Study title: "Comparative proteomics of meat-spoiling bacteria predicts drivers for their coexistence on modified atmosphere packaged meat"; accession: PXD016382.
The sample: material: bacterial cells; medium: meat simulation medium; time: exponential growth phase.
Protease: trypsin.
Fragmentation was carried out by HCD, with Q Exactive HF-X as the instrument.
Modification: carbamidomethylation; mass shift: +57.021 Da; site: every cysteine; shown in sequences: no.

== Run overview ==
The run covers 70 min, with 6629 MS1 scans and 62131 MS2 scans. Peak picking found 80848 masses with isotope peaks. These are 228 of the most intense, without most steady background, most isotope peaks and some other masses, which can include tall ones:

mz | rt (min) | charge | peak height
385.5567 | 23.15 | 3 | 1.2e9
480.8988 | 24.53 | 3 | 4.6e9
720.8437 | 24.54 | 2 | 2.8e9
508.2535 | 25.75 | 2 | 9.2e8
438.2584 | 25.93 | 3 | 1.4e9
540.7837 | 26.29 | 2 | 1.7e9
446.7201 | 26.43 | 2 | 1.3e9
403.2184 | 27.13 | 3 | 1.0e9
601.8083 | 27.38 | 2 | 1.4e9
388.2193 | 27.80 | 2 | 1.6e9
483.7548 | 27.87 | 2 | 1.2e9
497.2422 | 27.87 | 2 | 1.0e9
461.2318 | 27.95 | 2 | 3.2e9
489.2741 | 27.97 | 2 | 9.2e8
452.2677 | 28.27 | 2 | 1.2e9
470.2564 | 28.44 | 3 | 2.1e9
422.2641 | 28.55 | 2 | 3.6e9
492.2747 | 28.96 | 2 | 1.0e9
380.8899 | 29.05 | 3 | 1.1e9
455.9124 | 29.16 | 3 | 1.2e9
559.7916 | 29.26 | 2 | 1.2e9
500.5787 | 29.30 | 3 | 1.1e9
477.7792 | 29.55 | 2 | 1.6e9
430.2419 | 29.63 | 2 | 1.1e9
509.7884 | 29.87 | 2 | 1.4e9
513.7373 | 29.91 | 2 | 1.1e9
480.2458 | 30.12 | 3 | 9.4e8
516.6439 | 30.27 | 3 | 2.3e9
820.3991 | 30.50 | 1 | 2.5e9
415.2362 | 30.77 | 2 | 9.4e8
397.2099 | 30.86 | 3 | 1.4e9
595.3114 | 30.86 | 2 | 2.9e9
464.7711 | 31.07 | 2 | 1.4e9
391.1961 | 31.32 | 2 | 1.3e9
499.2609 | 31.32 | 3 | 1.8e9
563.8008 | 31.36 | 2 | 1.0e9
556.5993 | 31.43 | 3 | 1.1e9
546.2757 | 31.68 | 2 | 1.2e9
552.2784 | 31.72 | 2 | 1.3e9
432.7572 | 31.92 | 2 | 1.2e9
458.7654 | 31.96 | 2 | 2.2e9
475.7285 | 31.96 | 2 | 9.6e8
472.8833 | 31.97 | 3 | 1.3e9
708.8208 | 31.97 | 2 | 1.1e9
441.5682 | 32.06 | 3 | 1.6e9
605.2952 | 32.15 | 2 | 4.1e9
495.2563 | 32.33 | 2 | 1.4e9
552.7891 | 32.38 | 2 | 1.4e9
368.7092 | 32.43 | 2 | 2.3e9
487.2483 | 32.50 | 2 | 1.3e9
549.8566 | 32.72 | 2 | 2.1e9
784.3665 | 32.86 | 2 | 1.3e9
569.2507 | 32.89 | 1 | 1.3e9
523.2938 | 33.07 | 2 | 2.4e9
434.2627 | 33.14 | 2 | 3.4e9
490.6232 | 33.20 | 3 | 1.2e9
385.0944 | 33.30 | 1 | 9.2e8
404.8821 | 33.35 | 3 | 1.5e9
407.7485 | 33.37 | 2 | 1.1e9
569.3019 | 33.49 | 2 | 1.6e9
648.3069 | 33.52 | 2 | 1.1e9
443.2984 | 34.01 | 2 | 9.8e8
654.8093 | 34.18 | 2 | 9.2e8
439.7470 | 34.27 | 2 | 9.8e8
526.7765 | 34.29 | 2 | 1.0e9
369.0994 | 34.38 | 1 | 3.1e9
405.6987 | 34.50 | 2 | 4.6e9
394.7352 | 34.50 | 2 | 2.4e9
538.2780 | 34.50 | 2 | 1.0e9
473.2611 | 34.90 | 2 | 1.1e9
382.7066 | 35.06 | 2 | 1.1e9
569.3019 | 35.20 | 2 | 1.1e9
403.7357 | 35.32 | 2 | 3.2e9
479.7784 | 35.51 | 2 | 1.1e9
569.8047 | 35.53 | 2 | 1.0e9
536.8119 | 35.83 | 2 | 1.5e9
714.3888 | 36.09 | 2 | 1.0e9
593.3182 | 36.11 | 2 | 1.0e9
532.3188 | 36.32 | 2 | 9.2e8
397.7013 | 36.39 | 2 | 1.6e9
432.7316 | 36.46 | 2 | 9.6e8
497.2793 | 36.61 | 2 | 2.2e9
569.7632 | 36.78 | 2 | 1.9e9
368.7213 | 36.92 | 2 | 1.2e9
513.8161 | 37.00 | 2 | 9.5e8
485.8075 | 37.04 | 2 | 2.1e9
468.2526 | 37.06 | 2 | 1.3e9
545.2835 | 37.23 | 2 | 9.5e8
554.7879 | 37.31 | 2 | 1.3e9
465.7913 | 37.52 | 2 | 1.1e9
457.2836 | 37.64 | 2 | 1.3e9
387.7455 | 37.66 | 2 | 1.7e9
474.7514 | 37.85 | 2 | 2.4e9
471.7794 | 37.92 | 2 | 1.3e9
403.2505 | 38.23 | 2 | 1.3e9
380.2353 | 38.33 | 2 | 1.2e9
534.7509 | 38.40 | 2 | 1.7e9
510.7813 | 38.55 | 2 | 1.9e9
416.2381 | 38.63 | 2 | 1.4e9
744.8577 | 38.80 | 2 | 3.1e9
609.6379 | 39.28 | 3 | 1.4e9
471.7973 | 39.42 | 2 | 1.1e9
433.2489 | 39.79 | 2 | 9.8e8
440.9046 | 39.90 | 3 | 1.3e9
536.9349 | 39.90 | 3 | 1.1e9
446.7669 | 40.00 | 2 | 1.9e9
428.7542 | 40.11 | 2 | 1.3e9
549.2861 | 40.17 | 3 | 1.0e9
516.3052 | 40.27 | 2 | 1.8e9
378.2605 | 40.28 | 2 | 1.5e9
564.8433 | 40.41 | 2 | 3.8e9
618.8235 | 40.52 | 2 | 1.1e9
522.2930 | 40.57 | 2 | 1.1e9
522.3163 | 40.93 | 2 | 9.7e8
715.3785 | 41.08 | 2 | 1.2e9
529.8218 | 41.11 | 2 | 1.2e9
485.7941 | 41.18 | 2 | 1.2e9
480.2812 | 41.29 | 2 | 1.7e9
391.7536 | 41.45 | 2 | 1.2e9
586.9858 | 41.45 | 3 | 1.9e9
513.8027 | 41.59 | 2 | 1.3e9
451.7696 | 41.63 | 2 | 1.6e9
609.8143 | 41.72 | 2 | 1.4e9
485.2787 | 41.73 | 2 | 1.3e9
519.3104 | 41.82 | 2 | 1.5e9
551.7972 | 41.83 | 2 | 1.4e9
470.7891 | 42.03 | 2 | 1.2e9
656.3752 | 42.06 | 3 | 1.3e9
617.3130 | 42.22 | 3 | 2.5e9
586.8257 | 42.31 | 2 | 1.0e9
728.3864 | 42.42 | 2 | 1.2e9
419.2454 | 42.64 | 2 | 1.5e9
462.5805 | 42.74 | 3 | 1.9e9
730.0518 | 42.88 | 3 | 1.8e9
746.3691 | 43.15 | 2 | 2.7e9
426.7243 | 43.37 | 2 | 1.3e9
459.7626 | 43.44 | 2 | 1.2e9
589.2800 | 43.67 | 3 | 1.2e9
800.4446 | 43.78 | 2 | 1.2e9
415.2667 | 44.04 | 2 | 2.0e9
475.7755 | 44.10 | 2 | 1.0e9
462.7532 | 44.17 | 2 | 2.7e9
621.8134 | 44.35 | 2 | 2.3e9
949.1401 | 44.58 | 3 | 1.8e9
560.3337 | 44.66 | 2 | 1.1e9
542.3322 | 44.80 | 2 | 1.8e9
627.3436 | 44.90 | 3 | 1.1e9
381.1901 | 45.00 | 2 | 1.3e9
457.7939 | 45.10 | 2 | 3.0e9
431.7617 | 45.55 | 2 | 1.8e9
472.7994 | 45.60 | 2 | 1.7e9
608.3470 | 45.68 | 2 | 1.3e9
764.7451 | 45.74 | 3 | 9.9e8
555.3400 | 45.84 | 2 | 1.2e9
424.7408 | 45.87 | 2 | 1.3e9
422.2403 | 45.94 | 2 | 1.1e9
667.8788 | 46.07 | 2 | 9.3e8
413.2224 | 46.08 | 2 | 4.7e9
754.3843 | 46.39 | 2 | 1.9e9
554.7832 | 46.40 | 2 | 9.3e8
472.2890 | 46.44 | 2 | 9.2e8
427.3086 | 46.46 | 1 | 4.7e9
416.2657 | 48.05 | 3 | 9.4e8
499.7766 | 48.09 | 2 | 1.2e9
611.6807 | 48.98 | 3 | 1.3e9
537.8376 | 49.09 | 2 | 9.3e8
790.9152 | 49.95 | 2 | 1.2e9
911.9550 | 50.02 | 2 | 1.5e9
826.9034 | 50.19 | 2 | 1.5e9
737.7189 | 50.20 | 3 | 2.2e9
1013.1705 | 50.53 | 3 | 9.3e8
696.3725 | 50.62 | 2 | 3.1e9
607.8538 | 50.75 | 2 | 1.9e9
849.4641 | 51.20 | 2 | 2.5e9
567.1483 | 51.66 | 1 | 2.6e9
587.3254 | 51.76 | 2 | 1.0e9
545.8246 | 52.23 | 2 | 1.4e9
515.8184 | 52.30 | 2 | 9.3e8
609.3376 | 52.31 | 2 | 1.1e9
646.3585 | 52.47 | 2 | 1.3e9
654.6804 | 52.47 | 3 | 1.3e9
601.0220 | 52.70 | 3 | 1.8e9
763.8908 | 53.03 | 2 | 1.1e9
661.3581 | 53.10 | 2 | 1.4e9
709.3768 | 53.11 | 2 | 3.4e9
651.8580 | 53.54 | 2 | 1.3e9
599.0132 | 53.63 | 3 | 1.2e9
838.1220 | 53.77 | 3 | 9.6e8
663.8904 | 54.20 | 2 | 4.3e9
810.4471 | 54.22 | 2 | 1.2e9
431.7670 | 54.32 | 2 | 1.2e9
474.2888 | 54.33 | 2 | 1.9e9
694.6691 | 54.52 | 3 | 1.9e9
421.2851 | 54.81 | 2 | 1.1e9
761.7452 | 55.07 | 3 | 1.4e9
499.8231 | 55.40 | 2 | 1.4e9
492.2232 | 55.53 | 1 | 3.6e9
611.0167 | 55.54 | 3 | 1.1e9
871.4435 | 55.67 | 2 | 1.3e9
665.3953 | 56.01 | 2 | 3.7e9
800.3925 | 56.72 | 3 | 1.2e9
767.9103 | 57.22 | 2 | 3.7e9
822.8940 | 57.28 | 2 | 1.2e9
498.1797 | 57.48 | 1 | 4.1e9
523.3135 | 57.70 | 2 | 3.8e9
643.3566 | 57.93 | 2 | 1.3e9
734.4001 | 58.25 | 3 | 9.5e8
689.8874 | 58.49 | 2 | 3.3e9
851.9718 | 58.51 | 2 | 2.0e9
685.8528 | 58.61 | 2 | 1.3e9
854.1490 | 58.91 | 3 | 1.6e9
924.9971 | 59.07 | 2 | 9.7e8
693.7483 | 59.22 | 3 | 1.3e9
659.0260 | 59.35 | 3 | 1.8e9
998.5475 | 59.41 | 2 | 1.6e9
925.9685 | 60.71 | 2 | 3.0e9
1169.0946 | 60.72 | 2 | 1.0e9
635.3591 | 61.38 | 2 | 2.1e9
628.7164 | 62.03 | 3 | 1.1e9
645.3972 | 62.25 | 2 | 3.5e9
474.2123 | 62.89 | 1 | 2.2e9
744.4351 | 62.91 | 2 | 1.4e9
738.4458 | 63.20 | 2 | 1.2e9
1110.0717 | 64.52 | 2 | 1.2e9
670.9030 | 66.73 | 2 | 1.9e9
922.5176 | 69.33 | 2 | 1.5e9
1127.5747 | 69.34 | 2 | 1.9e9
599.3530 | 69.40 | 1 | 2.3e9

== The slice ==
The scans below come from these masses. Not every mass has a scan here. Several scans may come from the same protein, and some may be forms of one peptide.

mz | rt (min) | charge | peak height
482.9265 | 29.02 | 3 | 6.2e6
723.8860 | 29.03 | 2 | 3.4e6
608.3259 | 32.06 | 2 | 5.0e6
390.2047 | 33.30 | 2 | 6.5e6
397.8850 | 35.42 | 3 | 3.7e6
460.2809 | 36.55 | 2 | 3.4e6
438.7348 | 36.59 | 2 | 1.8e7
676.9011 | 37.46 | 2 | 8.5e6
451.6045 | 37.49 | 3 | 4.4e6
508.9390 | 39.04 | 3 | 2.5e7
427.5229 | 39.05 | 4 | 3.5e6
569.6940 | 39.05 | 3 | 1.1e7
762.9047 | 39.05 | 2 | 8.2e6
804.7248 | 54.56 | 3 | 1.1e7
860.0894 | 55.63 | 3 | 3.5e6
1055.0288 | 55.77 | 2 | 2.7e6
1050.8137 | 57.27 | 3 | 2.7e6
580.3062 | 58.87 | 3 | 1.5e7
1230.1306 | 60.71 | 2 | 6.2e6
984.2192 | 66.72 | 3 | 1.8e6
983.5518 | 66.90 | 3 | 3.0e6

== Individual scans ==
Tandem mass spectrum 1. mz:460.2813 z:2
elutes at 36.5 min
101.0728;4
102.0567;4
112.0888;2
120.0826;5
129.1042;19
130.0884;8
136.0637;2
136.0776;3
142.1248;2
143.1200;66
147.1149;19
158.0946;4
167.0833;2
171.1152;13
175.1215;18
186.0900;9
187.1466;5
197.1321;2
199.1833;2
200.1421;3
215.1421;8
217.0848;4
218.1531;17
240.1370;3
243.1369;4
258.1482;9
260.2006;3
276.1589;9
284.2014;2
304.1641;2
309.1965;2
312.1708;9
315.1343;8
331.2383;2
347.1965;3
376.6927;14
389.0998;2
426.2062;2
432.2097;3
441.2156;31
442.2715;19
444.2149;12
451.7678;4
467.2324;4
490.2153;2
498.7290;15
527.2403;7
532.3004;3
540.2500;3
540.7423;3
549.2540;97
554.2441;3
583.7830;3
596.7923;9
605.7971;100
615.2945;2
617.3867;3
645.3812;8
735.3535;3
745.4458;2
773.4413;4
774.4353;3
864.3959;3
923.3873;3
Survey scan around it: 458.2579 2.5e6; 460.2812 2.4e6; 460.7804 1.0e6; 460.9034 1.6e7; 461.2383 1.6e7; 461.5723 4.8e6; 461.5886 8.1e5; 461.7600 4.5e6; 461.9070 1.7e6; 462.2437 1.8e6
Peptide: KMKNSLAK, medium, 70%
What each peak is:
129.1042 → y1-H2O
130.0884 → y1-NH3
147.1149 → y1
200.1421 → y2-H2O
218.1531 → y2
243.1369 → b4-NH3²⁺
258.1482 → y5-NH3²⁺
331.2383 → y3
451.7678 → precursor-NH3²⁺
745.4458 → a7
773.4413 → b7
774.4353 → y7-NH3

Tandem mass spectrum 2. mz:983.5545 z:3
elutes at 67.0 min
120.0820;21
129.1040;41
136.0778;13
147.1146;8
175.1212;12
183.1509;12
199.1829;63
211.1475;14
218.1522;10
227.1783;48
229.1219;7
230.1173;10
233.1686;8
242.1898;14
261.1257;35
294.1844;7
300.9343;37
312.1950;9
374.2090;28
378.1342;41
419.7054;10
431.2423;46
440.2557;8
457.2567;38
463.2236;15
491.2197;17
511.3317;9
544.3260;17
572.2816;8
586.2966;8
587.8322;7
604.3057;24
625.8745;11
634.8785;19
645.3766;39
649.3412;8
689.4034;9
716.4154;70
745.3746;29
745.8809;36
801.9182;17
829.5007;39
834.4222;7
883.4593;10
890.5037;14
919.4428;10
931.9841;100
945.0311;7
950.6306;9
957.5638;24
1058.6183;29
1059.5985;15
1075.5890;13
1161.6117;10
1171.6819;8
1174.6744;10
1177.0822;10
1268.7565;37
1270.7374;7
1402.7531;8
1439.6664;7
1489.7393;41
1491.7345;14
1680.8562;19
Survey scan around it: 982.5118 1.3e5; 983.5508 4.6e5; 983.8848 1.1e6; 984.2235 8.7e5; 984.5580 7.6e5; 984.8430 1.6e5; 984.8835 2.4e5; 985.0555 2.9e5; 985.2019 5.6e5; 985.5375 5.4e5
Peptide: KIPAYGFIGQVLDYDPLTQIATIQQR, fairly high, 90%
What each peak is:
120.0820 → imm. F
136.0778 → imm. Y
175.1212 → y1
242.1898 → b2
294.1844 → int PLT-H2O
312.1950 → int PLT
431.2423 → y3
440.2557 → int PLTQ
544.3260 → y4
625.8745 → y11-H2O²⁺
634.8785 → y11²⁺
645.3766 → y5
649.3412 → int PAYGFI
716.4154 → y6
829.5007 → y7
957.5638 → y8
1058.6183 → y9
1171.6819 → y10
1174.6744 → b11
1268.7565 → y11
1270.7374 → b12-NH3

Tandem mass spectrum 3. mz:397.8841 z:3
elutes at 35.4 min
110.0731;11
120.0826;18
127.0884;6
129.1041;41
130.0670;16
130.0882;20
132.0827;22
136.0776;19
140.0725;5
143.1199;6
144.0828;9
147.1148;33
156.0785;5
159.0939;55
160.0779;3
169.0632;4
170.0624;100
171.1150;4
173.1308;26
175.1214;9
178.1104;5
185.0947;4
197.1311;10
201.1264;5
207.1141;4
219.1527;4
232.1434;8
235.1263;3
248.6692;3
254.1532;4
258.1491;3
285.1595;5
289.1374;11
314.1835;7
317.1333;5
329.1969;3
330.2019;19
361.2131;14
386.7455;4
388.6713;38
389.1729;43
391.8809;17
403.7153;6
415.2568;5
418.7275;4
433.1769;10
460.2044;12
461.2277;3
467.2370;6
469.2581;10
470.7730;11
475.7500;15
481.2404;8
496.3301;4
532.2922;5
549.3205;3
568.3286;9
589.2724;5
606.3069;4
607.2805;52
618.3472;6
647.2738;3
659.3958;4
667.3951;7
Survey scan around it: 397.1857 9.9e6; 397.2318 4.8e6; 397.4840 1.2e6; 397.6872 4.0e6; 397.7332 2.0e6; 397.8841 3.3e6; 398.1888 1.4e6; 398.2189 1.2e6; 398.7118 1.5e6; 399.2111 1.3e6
Peptide: QLNDYLNRR, medium, 75%
What each peak is:
136.0776 → imm. Y
175.1214 → y1
361.2131 → y5²⁺
391.8809 → precursor-H2O³⁺
418.7275 → y6²⁺
467.2370 → y7-NH3²⁺
475.7500 → y7²⁺
532.2922 → y8²⁺

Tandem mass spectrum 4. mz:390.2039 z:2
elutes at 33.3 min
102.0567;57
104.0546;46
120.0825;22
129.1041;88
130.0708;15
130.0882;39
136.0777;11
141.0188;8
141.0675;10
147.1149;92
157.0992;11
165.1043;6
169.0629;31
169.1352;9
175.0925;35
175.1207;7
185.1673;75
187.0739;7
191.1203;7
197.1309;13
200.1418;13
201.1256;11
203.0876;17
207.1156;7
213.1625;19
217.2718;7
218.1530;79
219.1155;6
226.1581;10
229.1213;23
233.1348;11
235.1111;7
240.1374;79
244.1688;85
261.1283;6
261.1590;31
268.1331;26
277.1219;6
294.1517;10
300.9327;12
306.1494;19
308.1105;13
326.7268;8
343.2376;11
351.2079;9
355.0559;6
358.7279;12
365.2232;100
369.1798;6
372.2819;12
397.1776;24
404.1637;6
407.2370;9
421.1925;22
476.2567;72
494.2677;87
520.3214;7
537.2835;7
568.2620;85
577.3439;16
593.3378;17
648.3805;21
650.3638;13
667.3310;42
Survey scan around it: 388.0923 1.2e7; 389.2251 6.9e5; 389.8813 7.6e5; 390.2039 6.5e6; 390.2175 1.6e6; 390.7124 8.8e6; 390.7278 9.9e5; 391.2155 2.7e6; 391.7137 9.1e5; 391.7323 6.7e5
Peptide: EGVEFAK, fairly high, 90%
What each peak is:
102.0567 → a1
120.0825 → imm. F
129.1041 → y1-H2O
130.0882 → y1-NH3
147.1149 → y1
157.0992 → int GV
169.0629 → b2-H2O
187.0739 → b2
191.1203 → int FA-CO
200.1418 → y2-H2O
201.1256 → y2-NH3
218.1530 → y2
219.1155 → int FA
229.1213 → int VE
268.1331 → b3-H2O
277.1219 → int EF
365.2232 → y3
397.1776 → b4-H2O
476.2567 → y4-H2O
494.2677 → y4
593.3378 → y5
650.3638 → y6

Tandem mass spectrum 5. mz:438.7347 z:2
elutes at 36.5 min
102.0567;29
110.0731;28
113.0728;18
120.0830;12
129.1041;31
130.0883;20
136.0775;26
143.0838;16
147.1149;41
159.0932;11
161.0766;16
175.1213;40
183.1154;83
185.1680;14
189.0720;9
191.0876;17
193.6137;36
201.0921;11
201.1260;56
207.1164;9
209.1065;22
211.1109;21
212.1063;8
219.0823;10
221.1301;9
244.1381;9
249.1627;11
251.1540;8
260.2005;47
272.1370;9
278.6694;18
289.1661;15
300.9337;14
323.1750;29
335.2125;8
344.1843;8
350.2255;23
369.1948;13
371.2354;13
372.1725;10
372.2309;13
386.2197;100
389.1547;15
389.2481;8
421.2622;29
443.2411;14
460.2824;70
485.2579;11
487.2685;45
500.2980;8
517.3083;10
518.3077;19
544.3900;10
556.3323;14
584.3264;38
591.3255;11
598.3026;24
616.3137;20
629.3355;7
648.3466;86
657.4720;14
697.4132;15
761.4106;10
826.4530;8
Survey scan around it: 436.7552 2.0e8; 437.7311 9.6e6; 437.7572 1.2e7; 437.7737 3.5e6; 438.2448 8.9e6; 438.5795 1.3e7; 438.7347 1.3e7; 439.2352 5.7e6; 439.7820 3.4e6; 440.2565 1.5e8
Peptide: EVGMAEIK, high, 98%
What each peak is:
102.0567 → a1
129.1041 → y1-H2O
130.0883 → y1-NH3
147.1149 → y1
201.1260 → a2
211.1109 → b2-H2O
260.2005 → y2
371.2354 → y3-H2O
389.1547 → int GMAE
389.2481 → y3
460.2824 → y4
591.3255 → y5
648.3466 → y6
Probable co-eluting peptide: VLHAYIETPNR [z=3] - y1 175.1213, y2 289.1661, b3 350.2255, y3 386.2197, b4 421.2622, y4 487.2685, b5 584.3264, y5 616.3137, b6 697.4132, b7 826.4530

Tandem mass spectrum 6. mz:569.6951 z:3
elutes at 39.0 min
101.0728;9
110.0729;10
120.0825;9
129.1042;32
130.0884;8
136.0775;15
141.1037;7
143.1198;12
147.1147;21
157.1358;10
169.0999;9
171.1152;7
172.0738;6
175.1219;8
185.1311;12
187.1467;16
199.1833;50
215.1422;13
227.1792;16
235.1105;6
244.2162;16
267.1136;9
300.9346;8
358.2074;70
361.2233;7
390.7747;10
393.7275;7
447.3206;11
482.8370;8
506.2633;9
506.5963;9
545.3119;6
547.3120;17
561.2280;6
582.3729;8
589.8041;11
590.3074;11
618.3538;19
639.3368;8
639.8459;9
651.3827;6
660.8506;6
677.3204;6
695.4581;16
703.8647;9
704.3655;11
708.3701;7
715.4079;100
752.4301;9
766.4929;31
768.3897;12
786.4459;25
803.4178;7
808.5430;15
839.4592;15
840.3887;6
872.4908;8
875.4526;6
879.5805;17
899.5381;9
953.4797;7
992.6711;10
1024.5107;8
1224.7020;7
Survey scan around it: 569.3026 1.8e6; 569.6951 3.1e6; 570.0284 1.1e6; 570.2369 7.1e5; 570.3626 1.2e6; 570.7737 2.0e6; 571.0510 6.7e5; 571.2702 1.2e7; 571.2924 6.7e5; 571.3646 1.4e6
Peptide: ILKKPEVLAPAGTLEK, high, 99%
What each peak is:
129.1042 → y1-H2O
130.0884 → y1-NH3
141.1037 → int AP-CO
147.1147 → y1
157.1358 → int LA-CO
169.0999 → int AP
185.1311 → int LA
187.1467 → int TL-CO
199.1833 → a2
215.1422 → int TL
227.1792 → b2
358.2074 → y7²⁺
393.7275 → y8²⁺
547.3120 → y5
618.3538 → y6
715.4079 → y7
786.4459 → y8
808.5430 → b7
899.5381 → y9
992.6711 → b9
1224.7020 → y12

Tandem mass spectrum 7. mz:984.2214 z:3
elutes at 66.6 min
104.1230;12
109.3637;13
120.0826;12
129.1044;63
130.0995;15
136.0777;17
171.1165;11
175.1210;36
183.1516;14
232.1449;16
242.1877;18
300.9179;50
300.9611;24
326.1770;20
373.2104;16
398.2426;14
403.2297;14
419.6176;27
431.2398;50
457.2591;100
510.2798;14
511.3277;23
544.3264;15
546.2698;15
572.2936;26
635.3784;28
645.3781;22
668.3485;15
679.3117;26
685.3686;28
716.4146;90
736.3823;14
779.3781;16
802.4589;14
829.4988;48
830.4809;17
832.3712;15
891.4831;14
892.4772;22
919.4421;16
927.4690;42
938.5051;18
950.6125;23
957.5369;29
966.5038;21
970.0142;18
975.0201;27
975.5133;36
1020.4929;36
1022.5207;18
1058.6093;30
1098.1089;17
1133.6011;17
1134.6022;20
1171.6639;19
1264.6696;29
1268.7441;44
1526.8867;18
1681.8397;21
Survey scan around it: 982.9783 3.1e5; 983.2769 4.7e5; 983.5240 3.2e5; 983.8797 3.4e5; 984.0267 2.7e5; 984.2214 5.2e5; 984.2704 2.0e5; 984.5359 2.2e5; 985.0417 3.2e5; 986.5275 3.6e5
Peptide: KIPAYGFIGQVLDYDPLTQIATIQQR with an M+2 precursor, fairly high, 90%
What each peak is:
120.0826 → imm. F
136.0777 → imm. Y
175.1210 → y1
242.1877 → b2
326.1770 → int DPL
398.2426 → int IGQV
431.2398 → y3
544.3264 → y4
635.3784 → b12-H2O²⁺
645.3781 → y5
716.4146 → y6
829.4988 → y7
1058.6093 → y9
1268.7441 → y11

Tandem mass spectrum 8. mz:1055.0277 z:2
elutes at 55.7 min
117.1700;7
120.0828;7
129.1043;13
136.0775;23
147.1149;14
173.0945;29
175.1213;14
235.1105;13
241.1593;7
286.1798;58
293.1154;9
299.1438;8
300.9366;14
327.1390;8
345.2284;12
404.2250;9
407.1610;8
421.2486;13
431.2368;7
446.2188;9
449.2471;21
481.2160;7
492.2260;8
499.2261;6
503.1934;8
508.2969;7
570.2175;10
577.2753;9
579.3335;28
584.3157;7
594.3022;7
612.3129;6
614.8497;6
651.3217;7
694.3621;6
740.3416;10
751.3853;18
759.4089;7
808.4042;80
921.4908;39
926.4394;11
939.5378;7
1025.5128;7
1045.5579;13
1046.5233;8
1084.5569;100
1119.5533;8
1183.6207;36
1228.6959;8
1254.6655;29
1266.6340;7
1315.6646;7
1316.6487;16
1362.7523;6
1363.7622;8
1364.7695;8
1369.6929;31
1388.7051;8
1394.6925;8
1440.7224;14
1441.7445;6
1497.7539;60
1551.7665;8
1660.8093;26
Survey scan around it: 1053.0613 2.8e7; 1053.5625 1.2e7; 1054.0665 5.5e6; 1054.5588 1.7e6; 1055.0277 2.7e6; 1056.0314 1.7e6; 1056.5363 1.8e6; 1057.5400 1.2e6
Peptide: TAIYYGADAVYIGGDAYGLR, fairly high, 90%
What each peak is:
136.0775 → imm. Y
173.0945 → b2
175.1213 → y1
235.1105 → int AY
286.1798 → b3
299.1438 → int YY-CO
327.1390 → int YY
345.2284 → y3
407.1610 → int YGAD
421.2486 → a4
431.2368 → b4-H2O
449.2471 → b4
508.2969 → y4
579.3335 → y5
584.3157 → a5
594.3022 → b5-H2O
612.3129 → b5
651.3217 → b6-H2O
694.3621 → y6
751.3853 → y7
808.4042 → y8
921.4908 → y9
926.4394 → b9
1025.5128 → b10
1046.5233 → precursor-NH3²⁺
1084.5569 → y10
1183.6207 → y11
1254.6655 → y12
1369.6929 → y13
1440.7224 → y14
1497.7539 → y15
1660.8093 → y16

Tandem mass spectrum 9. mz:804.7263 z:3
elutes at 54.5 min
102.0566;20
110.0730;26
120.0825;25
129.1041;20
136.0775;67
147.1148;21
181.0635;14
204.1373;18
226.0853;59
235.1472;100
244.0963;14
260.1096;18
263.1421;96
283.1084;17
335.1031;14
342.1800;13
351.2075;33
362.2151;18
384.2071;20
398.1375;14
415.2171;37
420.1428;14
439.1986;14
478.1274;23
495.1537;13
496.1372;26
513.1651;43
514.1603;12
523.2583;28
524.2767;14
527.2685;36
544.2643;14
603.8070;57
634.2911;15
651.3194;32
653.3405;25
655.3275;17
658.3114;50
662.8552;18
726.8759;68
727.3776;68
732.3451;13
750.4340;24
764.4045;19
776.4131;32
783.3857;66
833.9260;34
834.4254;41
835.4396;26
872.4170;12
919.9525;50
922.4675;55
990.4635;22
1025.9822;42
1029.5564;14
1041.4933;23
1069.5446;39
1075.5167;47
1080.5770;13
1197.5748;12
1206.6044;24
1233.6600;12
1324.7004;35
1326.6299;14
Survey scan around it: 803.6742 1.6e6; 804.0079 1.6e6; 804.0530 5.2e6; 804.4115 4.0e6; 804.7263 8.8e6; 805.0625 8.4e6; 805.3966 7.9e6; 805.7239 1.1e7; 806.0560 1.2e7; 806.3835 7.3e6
Peptide: VYVAANMVTHEGDEIGAGEFFR, fairly high, 90%
What each peak is:
102.0566 → imm. E
110.0730 → imm. H
120.0825 → imm. F
136.0775 → imm. Y
235.1472 → a2
263.1421 → b2
362.2151 → b3
655.3275 → y5
732.3451 → y13²⁺
783.3857 → y7
990.4635 → y18²⁺
1025.9822 → y19²⁺
1075.5167 → y20²⁺
1197.5748 → y11
1326.6299 → y12

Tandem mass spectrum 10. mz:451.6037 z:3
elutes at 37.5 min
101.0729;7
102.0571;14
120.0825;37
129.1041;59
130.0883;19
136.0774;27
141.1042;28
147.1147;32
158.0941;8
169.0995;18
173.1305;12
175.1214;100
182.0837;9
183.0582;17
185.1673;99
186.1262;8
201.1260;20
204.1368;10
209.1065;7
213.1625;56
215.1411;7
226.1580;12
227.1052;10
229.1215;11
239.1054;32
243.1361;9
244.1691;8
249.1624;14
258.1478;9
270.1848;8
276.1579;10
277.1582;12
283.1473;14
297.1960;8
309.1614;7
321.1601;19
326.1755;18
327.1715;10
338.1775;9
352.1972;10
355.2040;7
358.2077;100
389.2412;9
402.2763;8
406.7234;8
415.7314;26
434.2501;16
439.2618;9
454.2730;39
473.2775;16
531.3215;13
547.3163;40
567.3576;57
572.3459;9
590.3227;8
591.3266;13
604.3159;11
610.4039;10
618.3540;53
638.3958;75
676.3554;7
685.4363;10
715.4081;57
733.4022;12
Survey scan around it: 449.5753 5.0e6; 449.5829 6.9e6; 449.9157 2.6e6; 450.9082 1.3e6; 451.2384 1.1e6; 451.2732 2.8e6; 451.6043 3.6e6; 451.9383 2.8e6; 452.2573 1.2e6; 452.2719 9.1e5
Relative to scan 6, this peptide measures about 354.27 Da lighter. Shared peaks include that scan's y1, y5, y6, y7 and y7²⁺. Moved by the same mass: that scan's b7 to 454.2730 (b4 here), b9 to 638.3958 (b6 here).
Peptide: KPEVLAPAGTLEK, high, 99%
What each peak is:
102.0571 → imm. E
129.1041 → y1-H2O
130.0883 → y1-NH3
147.1147 → y1
169.0995 → b3-H2O²⁺
226.1580 → b2
258.1478 → y2-H2O
276.1579 → y2
326.1755 → int PEV
327.1715 → int PAGT
338.1775 → b3-NH3
355.2040 → b3
358.2077 → y7²⁺
389.2412 → y3
439.2618 → int PEVL
454.2730 → b4
547.3163 → y5
567.3576 → b5
610.4039 → a6
618.3540 → y6
638.3958 → b6
715.4081 → y7

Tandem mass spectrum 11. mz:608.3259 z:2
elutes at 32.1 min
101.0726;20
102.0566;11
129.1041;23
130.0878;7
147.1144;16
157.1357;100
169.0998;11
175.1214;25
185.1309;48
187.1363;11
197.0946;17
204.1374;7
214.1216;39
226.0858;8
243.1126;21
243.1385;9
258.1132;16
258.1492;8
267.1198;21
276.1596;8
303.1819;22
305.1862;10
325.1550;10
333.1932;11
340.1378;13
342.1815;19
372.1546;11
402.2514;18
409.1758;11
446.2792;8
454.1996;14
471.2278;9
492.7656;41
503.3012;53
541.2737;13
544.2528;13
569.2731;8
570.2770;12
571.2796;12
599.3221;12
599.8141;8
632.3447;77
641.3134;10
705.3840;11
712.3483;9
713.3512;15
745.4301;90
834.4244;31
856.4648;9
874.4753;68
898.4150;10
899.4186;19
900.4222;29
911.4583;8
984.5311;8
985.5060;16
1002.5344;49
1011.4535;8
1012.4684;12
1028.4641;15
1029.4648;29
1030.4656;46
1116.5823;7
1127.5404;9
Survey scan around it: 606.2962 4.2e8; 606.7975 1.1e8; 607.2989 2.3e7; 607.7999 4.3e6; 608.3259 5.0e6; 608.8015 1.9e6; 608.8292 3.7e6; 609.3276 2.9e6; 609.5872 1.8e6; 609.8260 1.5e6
Peptide: VNQELETVQR, high, 99%
What each peak is:
101.0726 → imm. Q
102.0566 → imm. E
175.1214 → y1
197.0946 → b2-NH3
214.1216 → b2
243.1126 → int NQ
243.1385 → int EL
258.1132 → int QE
303.1819 → y2
325.1550 → b3-NH3
342.1815 → b3
372.1546 → int NQE
402.2514 → y3
454.1996 → b4-NH3
471.2278 → b4
492.7656 → y8-H2O²⁺
503.3012 → y4
599.3221 → precursor-H2O²⁺
599.8141 → precursor-NH3²⁺
632.3447 → y5
713.3512 → b6
745.4301 → y6
856.4648 → y7-H2O
874.4753 → y7
984.5311 → y8-H2O
985.5060 → y8-NH3
1002.5344 → y8
1116.5823 → y9

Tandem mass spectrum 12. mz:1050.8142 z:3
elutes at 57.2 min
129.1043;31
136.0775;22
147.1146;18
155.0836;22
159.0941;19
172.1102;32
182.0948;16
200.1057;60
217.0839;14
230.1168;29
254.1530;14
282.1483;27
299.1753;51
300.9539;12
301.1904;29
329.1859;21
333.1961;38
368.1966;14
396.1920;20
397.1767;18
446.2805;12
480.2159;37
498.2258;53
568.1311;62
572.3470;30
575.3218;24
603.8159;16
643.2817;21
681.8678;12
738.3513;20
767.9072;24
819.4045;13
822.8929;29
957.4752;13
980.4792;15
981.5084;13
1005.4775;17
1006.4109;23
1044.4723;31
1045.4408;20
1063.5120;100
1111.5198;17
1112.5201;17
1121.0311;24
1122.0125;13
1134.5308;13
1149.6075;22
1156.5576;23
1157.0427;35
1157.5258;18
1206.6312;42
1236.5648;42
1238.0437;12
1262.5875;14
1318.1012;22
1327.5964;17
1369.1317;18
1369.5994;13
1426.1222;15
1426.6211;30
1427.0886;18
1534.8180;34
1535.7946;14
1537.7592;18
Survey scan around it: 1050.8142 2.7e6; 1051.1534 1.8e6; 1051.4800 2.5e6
Peptide: QAVDTYCADPDNYVFKQEWEDELWK with an M+1 precursor, high, 99%
What each peak is:
129.1043 → y1-H2O
136.0775 → imm. Y
147.1146 → y1
159.0941 → imm. W
172.1102 → a2
182.0948 → b2-H2O
200.1057 → b2
217.0839 → int DT
282.1483 → b3-NH3
299.1753 → b3
333.1961 → y2
396.1920 → b4-H2O
397.1767 → b4-NH3
446.2805 → y3
498.2258 → b5-NH3
575.3218 → y4
819.4045 → y6
957.4752 → y14²⁺
1005.4775 → y7
1006.4109 → b9-H2O
1044.4723 → precursor-H2O³⁺
1063.5120 → y16²⁺
1112.5201 → y17-NH3²⁺
1121.0311 → y17²⁺
1134.5308 → y8
1156.5576 → y18²⁺
1157.5258 → b19-NH3²⁺
1236.5648 → y19²⁺
1262.5875 → y9
1318.1012 → y20²⁺
1426.1222 → y22²⁺
1426.6211 → y22²⁺+i
1537.7592 → y11

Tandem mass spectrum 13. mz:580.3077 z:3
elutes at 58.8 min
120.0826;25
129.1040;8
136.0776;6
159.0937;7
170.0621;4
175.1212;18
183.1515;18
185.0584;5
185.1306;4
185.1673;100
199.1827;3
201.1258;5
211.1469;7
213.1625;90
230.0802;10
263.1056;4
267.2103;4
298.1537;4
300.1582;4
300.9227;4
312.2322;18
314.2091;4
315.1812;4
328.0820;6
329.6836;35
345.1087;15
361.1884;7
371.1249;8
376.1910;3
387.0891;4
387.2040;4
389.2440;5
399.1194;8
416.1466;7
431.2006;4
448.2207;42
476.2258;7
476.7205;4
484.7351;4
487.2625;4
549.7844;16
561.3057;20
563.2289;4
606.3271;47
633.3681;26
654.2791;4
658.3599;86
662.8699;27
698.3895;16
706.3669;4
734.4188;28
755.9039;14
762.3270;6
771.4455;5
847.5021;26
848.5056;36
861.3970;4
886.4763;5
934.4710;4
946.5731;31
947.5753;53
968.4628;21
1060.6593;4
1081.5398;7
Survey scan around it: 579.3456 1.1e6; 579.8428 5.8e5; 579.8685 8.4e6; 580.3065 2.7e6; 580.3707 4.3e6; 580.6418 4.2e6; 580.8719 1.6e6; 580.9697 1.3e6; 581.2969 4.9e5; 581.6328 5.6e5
Peptide: WKYDLFDLPISGER, high, 99%
What each peak is:
120.0826 → imm. F
136.0776 → imm. Y
159.0937 → imm. W
175.1212 → y1
329.6836 → y6²⁺
361.1884 → y3
376.1910 → int DLF
448.2207 → y4
476.2258 → b7-NH3²⁺
484.7351 → b7²⁺
561.3057 → y5
658.3599 → y6
706.3669 → b5
771.4455 → y7
886.4763 → y8
968.4628 → b7
1081.5398 → b8
Probable co-eluting peptide: VLVITPFLEK [z=2] - b2 213.1625, b3 312.2322, y3 389.2440, y5 633.3681, y6 734.4188, y7 847.5021, y8 946.5731

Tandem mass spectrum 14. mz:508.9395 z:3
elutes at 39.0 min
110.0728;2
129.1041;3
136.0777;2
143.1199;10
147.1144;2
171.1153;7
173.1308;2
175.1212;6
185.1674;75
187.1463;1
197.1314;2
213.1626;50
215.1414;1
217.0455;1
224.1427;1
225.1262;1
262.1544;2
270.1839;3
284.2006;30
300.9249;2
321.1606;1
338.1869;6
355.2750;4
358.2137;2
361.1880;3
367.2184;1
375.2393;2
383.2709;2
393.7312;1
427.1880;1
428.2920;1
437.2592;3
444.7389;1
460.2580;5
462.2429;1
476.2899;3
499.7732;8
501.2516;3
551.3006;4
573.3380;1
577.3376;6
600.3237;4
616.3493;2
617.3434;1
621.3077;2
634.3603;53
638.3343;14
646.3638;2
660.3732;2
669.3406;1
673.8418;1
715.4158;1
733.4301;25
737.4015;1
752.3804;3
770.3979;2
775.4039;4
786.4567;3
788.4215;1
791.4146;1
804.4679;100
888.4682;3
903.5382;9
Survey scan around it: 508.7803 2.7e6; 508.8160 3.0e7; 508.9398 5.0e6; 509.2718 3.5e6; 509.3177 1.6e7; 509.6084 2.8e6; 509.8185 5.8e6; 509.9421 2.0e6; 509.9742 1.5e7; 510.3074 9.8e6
Peptide: SIHYVSTVSNVYR, fairly high, 90%
What each peak is:
110.0728 → imm. H
136.0777 → imm. Y
173.1308 → a2
175.1212 → y1
321.1606 → y2-NH3
338.1869 → b3
437.2592 → y3
501.2516 → b4
551.3006 → y4
600.3237 → b5
621.3077 → y5-NH3
638.3343 → y5
669.3406 → b6-H2O
737.4015 → y6
770.3979 → b7-H2O
Probable co-eluting peptide: IVAVGTTSIR [z=2] - b2 213.1626, b3 284.2006, y3 375.2393, b4 383.2709, y4 476.2899, y5 577.3376, y6 634.3603, y7 733.4301, y8 804.4679, y9 903.5382

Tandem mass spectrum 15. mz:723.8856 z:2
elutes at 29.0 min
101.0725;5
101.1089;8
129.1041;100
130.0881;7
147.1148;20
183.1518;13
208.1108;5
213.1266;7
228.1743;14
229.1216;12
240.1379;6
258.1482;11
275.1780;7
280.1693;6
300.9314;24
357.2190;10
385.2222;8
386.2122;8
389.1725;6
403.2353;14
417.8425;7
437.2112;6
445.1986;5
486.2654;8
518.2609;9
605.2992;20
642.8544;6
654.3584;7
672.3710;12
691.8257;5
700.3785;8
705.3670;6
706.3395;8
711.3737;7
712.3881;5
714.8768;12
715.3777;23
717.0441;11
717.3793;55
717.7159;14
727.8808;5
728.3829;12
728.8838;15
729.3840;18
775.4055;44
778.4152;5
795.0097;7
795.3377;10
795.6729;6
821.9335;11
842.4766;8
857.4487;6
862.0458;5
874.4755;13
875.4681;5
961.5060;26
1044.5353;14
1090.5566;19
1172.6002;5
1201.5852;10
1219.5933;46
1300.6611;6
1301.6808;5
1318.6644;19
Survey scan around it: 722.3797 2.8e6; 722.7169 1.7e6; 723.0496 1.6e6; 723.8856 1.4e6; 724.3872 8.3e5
Peptide: KVEESVGLSDQQK, high, 99%
What each peak is:
101.0725 → imm. Q
101.1089 → a1
129.1041 → y1-H2O
130.0881 → y1-NH3
147.1148 → y1
228.1743 → b2
229.1216 → int VE
258.1482 → y2-NH3
275.1780 → y2
357.2190 → b3
385.2222 → y3-H2O
386.2122 → y3-NH3
403.2353 → y3
445.1986 → int VEES
486.2654 → b4
518.2609 → y4
605.2992 → y5
654.3584 → b6-H2O
672.3710 → b6
700.3785 → y6-H2O
711.3737 → b7-H2O
714.8768 → precursor-H2O²⁺
715.3777 → precursor-NH3²⁺
729.3840 → b7
775.4055 → y7
842.4766 → b8
857.4487 → y8-NH3
874.4755 → y8
961.5060 → y9
1044.5353 → b10
1090.5566 → y10
1172.6002 → b11
1201.5852 → y11-H2O
1219.5933 → y11
1300.6611 → b12
1318.6644 → y12

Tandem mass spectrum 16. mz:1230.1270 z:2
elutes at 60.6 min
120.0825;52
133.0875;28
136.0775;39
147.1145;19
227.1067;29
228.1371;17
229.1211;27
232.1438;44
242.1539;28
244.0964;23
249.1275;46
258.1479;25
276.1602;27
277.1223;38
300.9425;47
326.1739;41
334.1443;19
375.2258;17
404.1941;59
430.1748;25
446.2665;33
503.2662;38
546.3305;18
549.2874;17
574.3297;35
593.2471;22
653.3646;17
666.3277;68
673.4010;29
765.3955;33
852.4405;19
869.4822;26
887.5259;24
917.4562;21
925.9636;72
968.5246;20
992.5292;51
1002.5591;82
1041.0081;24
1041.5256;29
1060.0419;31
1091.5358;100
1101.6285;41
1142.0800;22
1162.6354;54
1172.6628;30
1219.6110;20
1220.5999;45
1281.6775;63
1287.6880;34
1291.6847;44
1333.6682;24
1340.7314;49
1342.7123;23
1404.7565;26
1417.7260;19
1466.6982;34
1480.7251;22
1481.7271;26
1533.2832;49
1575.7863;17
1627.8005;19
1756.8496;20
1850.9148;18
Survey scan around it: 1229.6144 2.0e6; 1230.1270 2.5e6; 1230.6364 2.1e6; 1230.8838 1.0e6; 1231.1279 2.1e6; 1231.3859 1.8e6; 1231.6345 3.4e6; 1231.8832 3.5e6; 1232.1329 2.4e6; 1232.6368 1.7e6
Peptide: ITYPEVGAFFLEPQTTDTTAEK with an M+1 precursor, fairly high, 90%
What each peak is:
120.0825 → imm. F
136.0775 → imm. Y
147.1145 → y1
258.1479 → y2-H2O
276.1602 → y2
549.2874 → y5
1041.0081 → y19²⁺
1091.5358 → y10
1220.5999 → precursor-H2O²⁺
1333.6682 → y12
1480.7251 → y13
1481.7271 → y13+i
1575.7863 → b14-NH3
1627.8005 → y14

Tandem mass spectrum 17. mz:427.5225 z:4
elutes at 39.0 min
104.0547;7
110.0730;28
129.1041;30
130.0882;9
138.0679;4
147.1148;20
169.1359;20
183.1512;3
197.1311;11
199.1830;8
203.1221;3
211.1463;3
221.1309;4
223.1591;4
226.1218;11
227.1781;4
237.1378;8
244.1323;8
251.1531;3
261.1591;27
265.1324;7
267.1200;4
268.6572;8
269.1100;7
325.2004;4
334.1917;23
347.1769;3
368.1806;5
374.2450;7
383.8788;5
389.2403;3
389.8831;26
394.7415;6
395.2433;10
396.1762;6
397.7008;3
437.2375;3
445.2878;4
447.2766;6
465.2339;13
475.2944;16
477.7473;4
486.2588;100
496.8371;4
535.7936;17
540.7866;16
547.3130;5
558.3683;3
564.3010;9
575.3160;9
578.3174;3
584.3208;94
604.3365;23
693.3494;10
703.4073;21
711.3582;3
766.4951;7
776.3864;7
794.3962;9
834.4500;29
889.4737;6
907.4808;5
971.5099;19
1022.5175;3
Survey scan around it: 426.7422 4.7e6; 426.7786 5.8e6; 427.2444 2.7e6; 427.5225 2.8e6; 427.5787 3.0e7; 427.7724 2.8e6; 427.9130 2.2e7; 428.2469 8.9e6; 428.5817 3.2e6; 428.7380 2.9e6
Same neutral mass as scan 6, in a different charge state and at about the same time. Shared peaks include scan 6's b2, y1 and y5.
Peptide: ILKKPEVLAPAGTLEK, fairly high, 90%
What each peak is:
129.1041 → y1-H2O
130.0882 → y1-NH3
147.1148 → y1
169.1359 → b3-H2O²⁺
199.1830 → a2
227.1781 → b2
237.1378 → y4-NH3²⁺
389.2403 → y3
496.8371 → b9²⁺
547.3130 → y5
604.3365 → y12-NH3²⁺
Probable co-eluting peptide: IPVHMVETINK [z=3] - b2 211.1463, y2 261.1591, y3 374.2450, b4 447.2766, y4 475.2944, b5 578.3174, y6 703.4073, y7 834.4500, b8 907.4808, y8 971.5099

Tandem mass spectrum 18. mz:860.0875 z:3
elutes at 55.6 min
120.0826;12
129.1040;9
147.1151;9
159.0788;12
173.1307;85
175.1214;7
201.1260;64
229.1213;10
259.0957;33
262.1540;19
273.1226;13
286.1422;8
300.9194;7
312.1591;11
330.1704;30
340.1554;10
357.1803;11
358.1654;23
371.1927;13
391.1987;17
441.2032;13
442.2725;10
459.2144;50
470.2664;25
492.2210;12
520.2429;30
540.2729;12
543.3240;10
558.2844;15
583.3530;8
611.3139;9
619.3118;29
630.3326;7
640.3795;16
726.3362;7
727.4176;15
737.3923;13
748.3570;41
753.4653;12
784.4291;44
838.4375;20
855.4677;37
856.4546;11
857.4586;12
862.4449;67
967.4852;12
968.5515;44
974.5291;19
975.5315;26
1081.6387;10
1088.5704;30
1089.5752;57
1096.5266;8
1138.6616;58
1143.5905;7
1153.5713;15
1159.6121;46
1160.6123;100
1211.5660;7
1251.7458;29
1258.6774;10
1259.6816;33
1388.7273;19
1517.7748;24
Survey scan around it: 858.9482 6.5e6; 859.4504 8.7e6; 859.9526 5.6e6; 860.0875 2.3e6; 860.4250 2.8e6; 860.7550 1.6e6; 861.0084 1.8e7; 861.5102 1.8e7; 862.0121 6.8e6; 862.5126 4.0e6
Peptide: TGNPLMLHELFNDEETGYQEIK, fairly high, 90%
What each peak is:
120.0826 → imm. F
129.1040 → y1-H2O
147.1151 → y1
159.0788 → b2
273.1226 → b3
737.3923 → y6
838.4375 → y7
967.4852 → y8
1088.5704 → b10-H2O
1096.5266 → y9
1153.5713 → y19²⁺
1211.5660 → y10
Probable co-eluting peptide: TVEEVANLLEVEESR [z=2] - y1 175.1214, b2 201.1260, y2 262.1540, b3 330.1704, y3 391.1987, b4 459.2144, y4 520.2429, b5 558.2844, y5 619.3118, y6 748.3570, b8 856.4546, y8 974.5291, y10 1159.6121, y11 1258.6774

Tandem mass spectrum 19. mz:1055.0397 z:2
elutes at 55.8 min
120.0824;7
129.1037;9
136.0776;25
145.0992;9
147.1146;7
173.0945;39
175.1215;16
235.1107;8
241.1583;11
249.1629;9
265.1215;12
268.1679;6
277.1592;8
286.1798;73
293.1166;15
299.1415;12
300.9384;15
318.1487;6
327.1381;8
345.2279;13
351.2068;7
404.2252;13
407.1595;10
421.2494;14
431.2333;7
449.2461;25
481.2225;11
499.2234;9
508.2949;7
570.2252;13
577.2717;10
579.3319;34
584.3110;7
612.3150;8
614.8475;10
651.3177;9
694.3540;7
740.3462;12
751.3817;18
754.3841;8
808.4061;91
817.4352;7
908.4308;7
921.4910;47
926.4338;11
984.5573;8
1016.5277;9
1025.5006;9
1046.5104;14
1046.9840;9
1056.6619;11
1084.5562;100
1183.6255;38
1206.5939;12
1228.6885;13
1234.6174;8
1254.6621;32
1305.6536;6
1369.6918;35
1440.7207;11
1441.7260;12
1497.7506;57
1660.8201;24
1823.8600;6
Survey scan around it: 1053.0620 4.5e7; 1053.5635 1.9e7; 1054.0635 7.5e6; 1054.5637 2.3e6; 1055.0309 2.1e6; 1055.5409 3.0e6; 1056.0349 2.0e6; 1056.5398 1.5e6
Same precursor as scan 8 and at about the same time. The peaks in common include that scan's y9, y10, y11, y12, y13, y14, y15 and y16.
Peptide: TAIYYGADAVYIGGDAYGLR, fairly high, 90%
What each peak is:
136.0776 → imm. Y
145.0992 → a2
173.0945 → b2
175.1215 → y1
235.1107 → int AY
249.1629 → int IY-CO
268.1679 → b3-H2O
277.1592 → int IY
286.1798 → b3
299.1415 → int YY-CO
327.1381 → int YY
345.2279 → y3
407.1595 → int YGAD
421.2494 → a4
431.2333 → b4-H2O
449.2461 → b4
508.2949 → y4
579.3319 → y5
584.3110 → a5
612.3150 → b5
651.3177 → b6-H2O
694.3540 → y6
751.3817 → y7
808.4061 → y8
908.4308 → b9-H2O
921.4910 → y9
926.4338 → b9
1025.5006 → b10
1046.5104 → precursor-NH3²⁺
1084.5562 → y10
1183.6255 → y11
1254.6621 → y12
1369.6918 → y13
1440.7207 → y14
1441.7260 → y14+i
1497.7506 → y15
1660.8201 → y16

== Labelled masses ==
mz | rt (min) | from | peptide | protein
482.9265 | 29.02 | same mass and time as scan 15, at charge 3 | KVEESVGLSDQQK | Polysaccharide deacetylase family protein (A0AAW9JU72)
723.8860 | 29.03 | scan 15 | KVEESVGLSDQQK | Polysaccharide deacetylase family protein (A0AAW9JU72)
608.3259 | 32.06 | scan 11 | VNQELETVQR | Polysaccharide deacetylase family protein (A0AAW9JU72)
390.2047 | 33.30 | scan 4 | EGVEFAK | U32 family peptidase (A0AAW9JZH7)
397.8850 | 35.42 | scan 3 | QLNDYLNRR (uncertain) | Polysaccharide deacetylase family protein (A0AAW9JU72), if the peptide is right
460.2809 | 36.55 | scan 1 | KMKNSLAK (uncertain) | Polysaccharide deacetylase family protein (A0AAW9JU72), if the peptide is right
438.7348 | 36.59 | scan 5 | EVGMAEIK | U32 family peptidase (A0AAW9JZH7)
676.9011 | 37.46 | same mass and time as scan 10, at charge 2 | KPEVLAPAGTLEK | U32 family peptidase (A0AAW9JZH7)
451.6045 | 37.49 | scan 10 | KPEVLAPAGTLEK | U32 family peptidase (A0AAW9JZH7)
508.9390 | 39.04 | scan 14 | SIHYVSTVSNVYR | U32 family peptidase (A0AAW9JZH7)
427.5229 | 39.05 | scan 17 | ILKKPEVLAPAGTLEK | U32 family peptidase (A0AAW9JZH7)
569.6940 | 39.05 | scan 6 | ILKKPEVLAPAGTLEK | U32 family peptidase (A0AAW9JZH7)
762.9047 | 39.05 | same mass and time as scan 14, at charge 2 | SIHYVSTVSNVYR | U32 family peptidase (A0AAW9JZH7)
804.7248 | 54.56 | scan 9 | VYVAANMVTHEGDEIGAGEFFR | U32 family peptidase (A0AAW9JZH7)
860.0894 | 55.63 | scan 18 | TGNPLMLHELFNDEETGYQEIK | Polysaccharide deacetylase family protein (A0AAW9JU72)
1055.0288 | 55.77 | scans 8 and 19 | TAIYYGADAVYIGGDAYGLR | U32 family peptidase (A0AAW9JZH7)
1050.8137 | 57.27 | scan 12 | QAVDTYCADPDNYVFKQEWEDELWK with an M+1 precursor | U32 family peptidase (A0AAW9JZH7)
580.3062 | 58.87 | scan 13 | WKYDLFDLPISGER | U32 family peptidase (A0AAW9JZH7)
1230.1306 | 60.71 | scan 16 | ITYPEVGAFFLEPQTTDTTAEK with an M+1 precursor | Polysaccharide deacetylase family protein (A0AAW9JU72)
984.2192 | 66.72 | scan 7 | KIPAYGFIGQVLDYDPLTQIATIQQR with an M+2 precursor | U32 family peptidase (A0AAW9JZH7)
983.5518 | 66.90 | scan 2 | KIPAYGFIGQVLDYDPLTQIATIQQR | U32 family peptidase (A0AAW9JZH7)

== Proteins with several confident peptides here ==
- Scans 2, 4, 5, 6, 7, 8, 9, 10, 12, 13, 14, 17 and 19: 10 peptides of U32 family peptidase (RAK27_03605, A0AAW9JZH7). These scans cover residues 4-19, 22-41, 54-60, 66-87, 147-154, 202-215, 259-296 and 323-348 of its 410 residues.
- Scans 11, 15, 16 and 18: 4 peptides of Polysaccharide deacetylase family protein (RAK27_15735, A0AAW9JU72). These scans cover residues 39-60, 118-127, 138-159 and 165-177 of its 476 residues. Scans 1 and 3 may belong here too.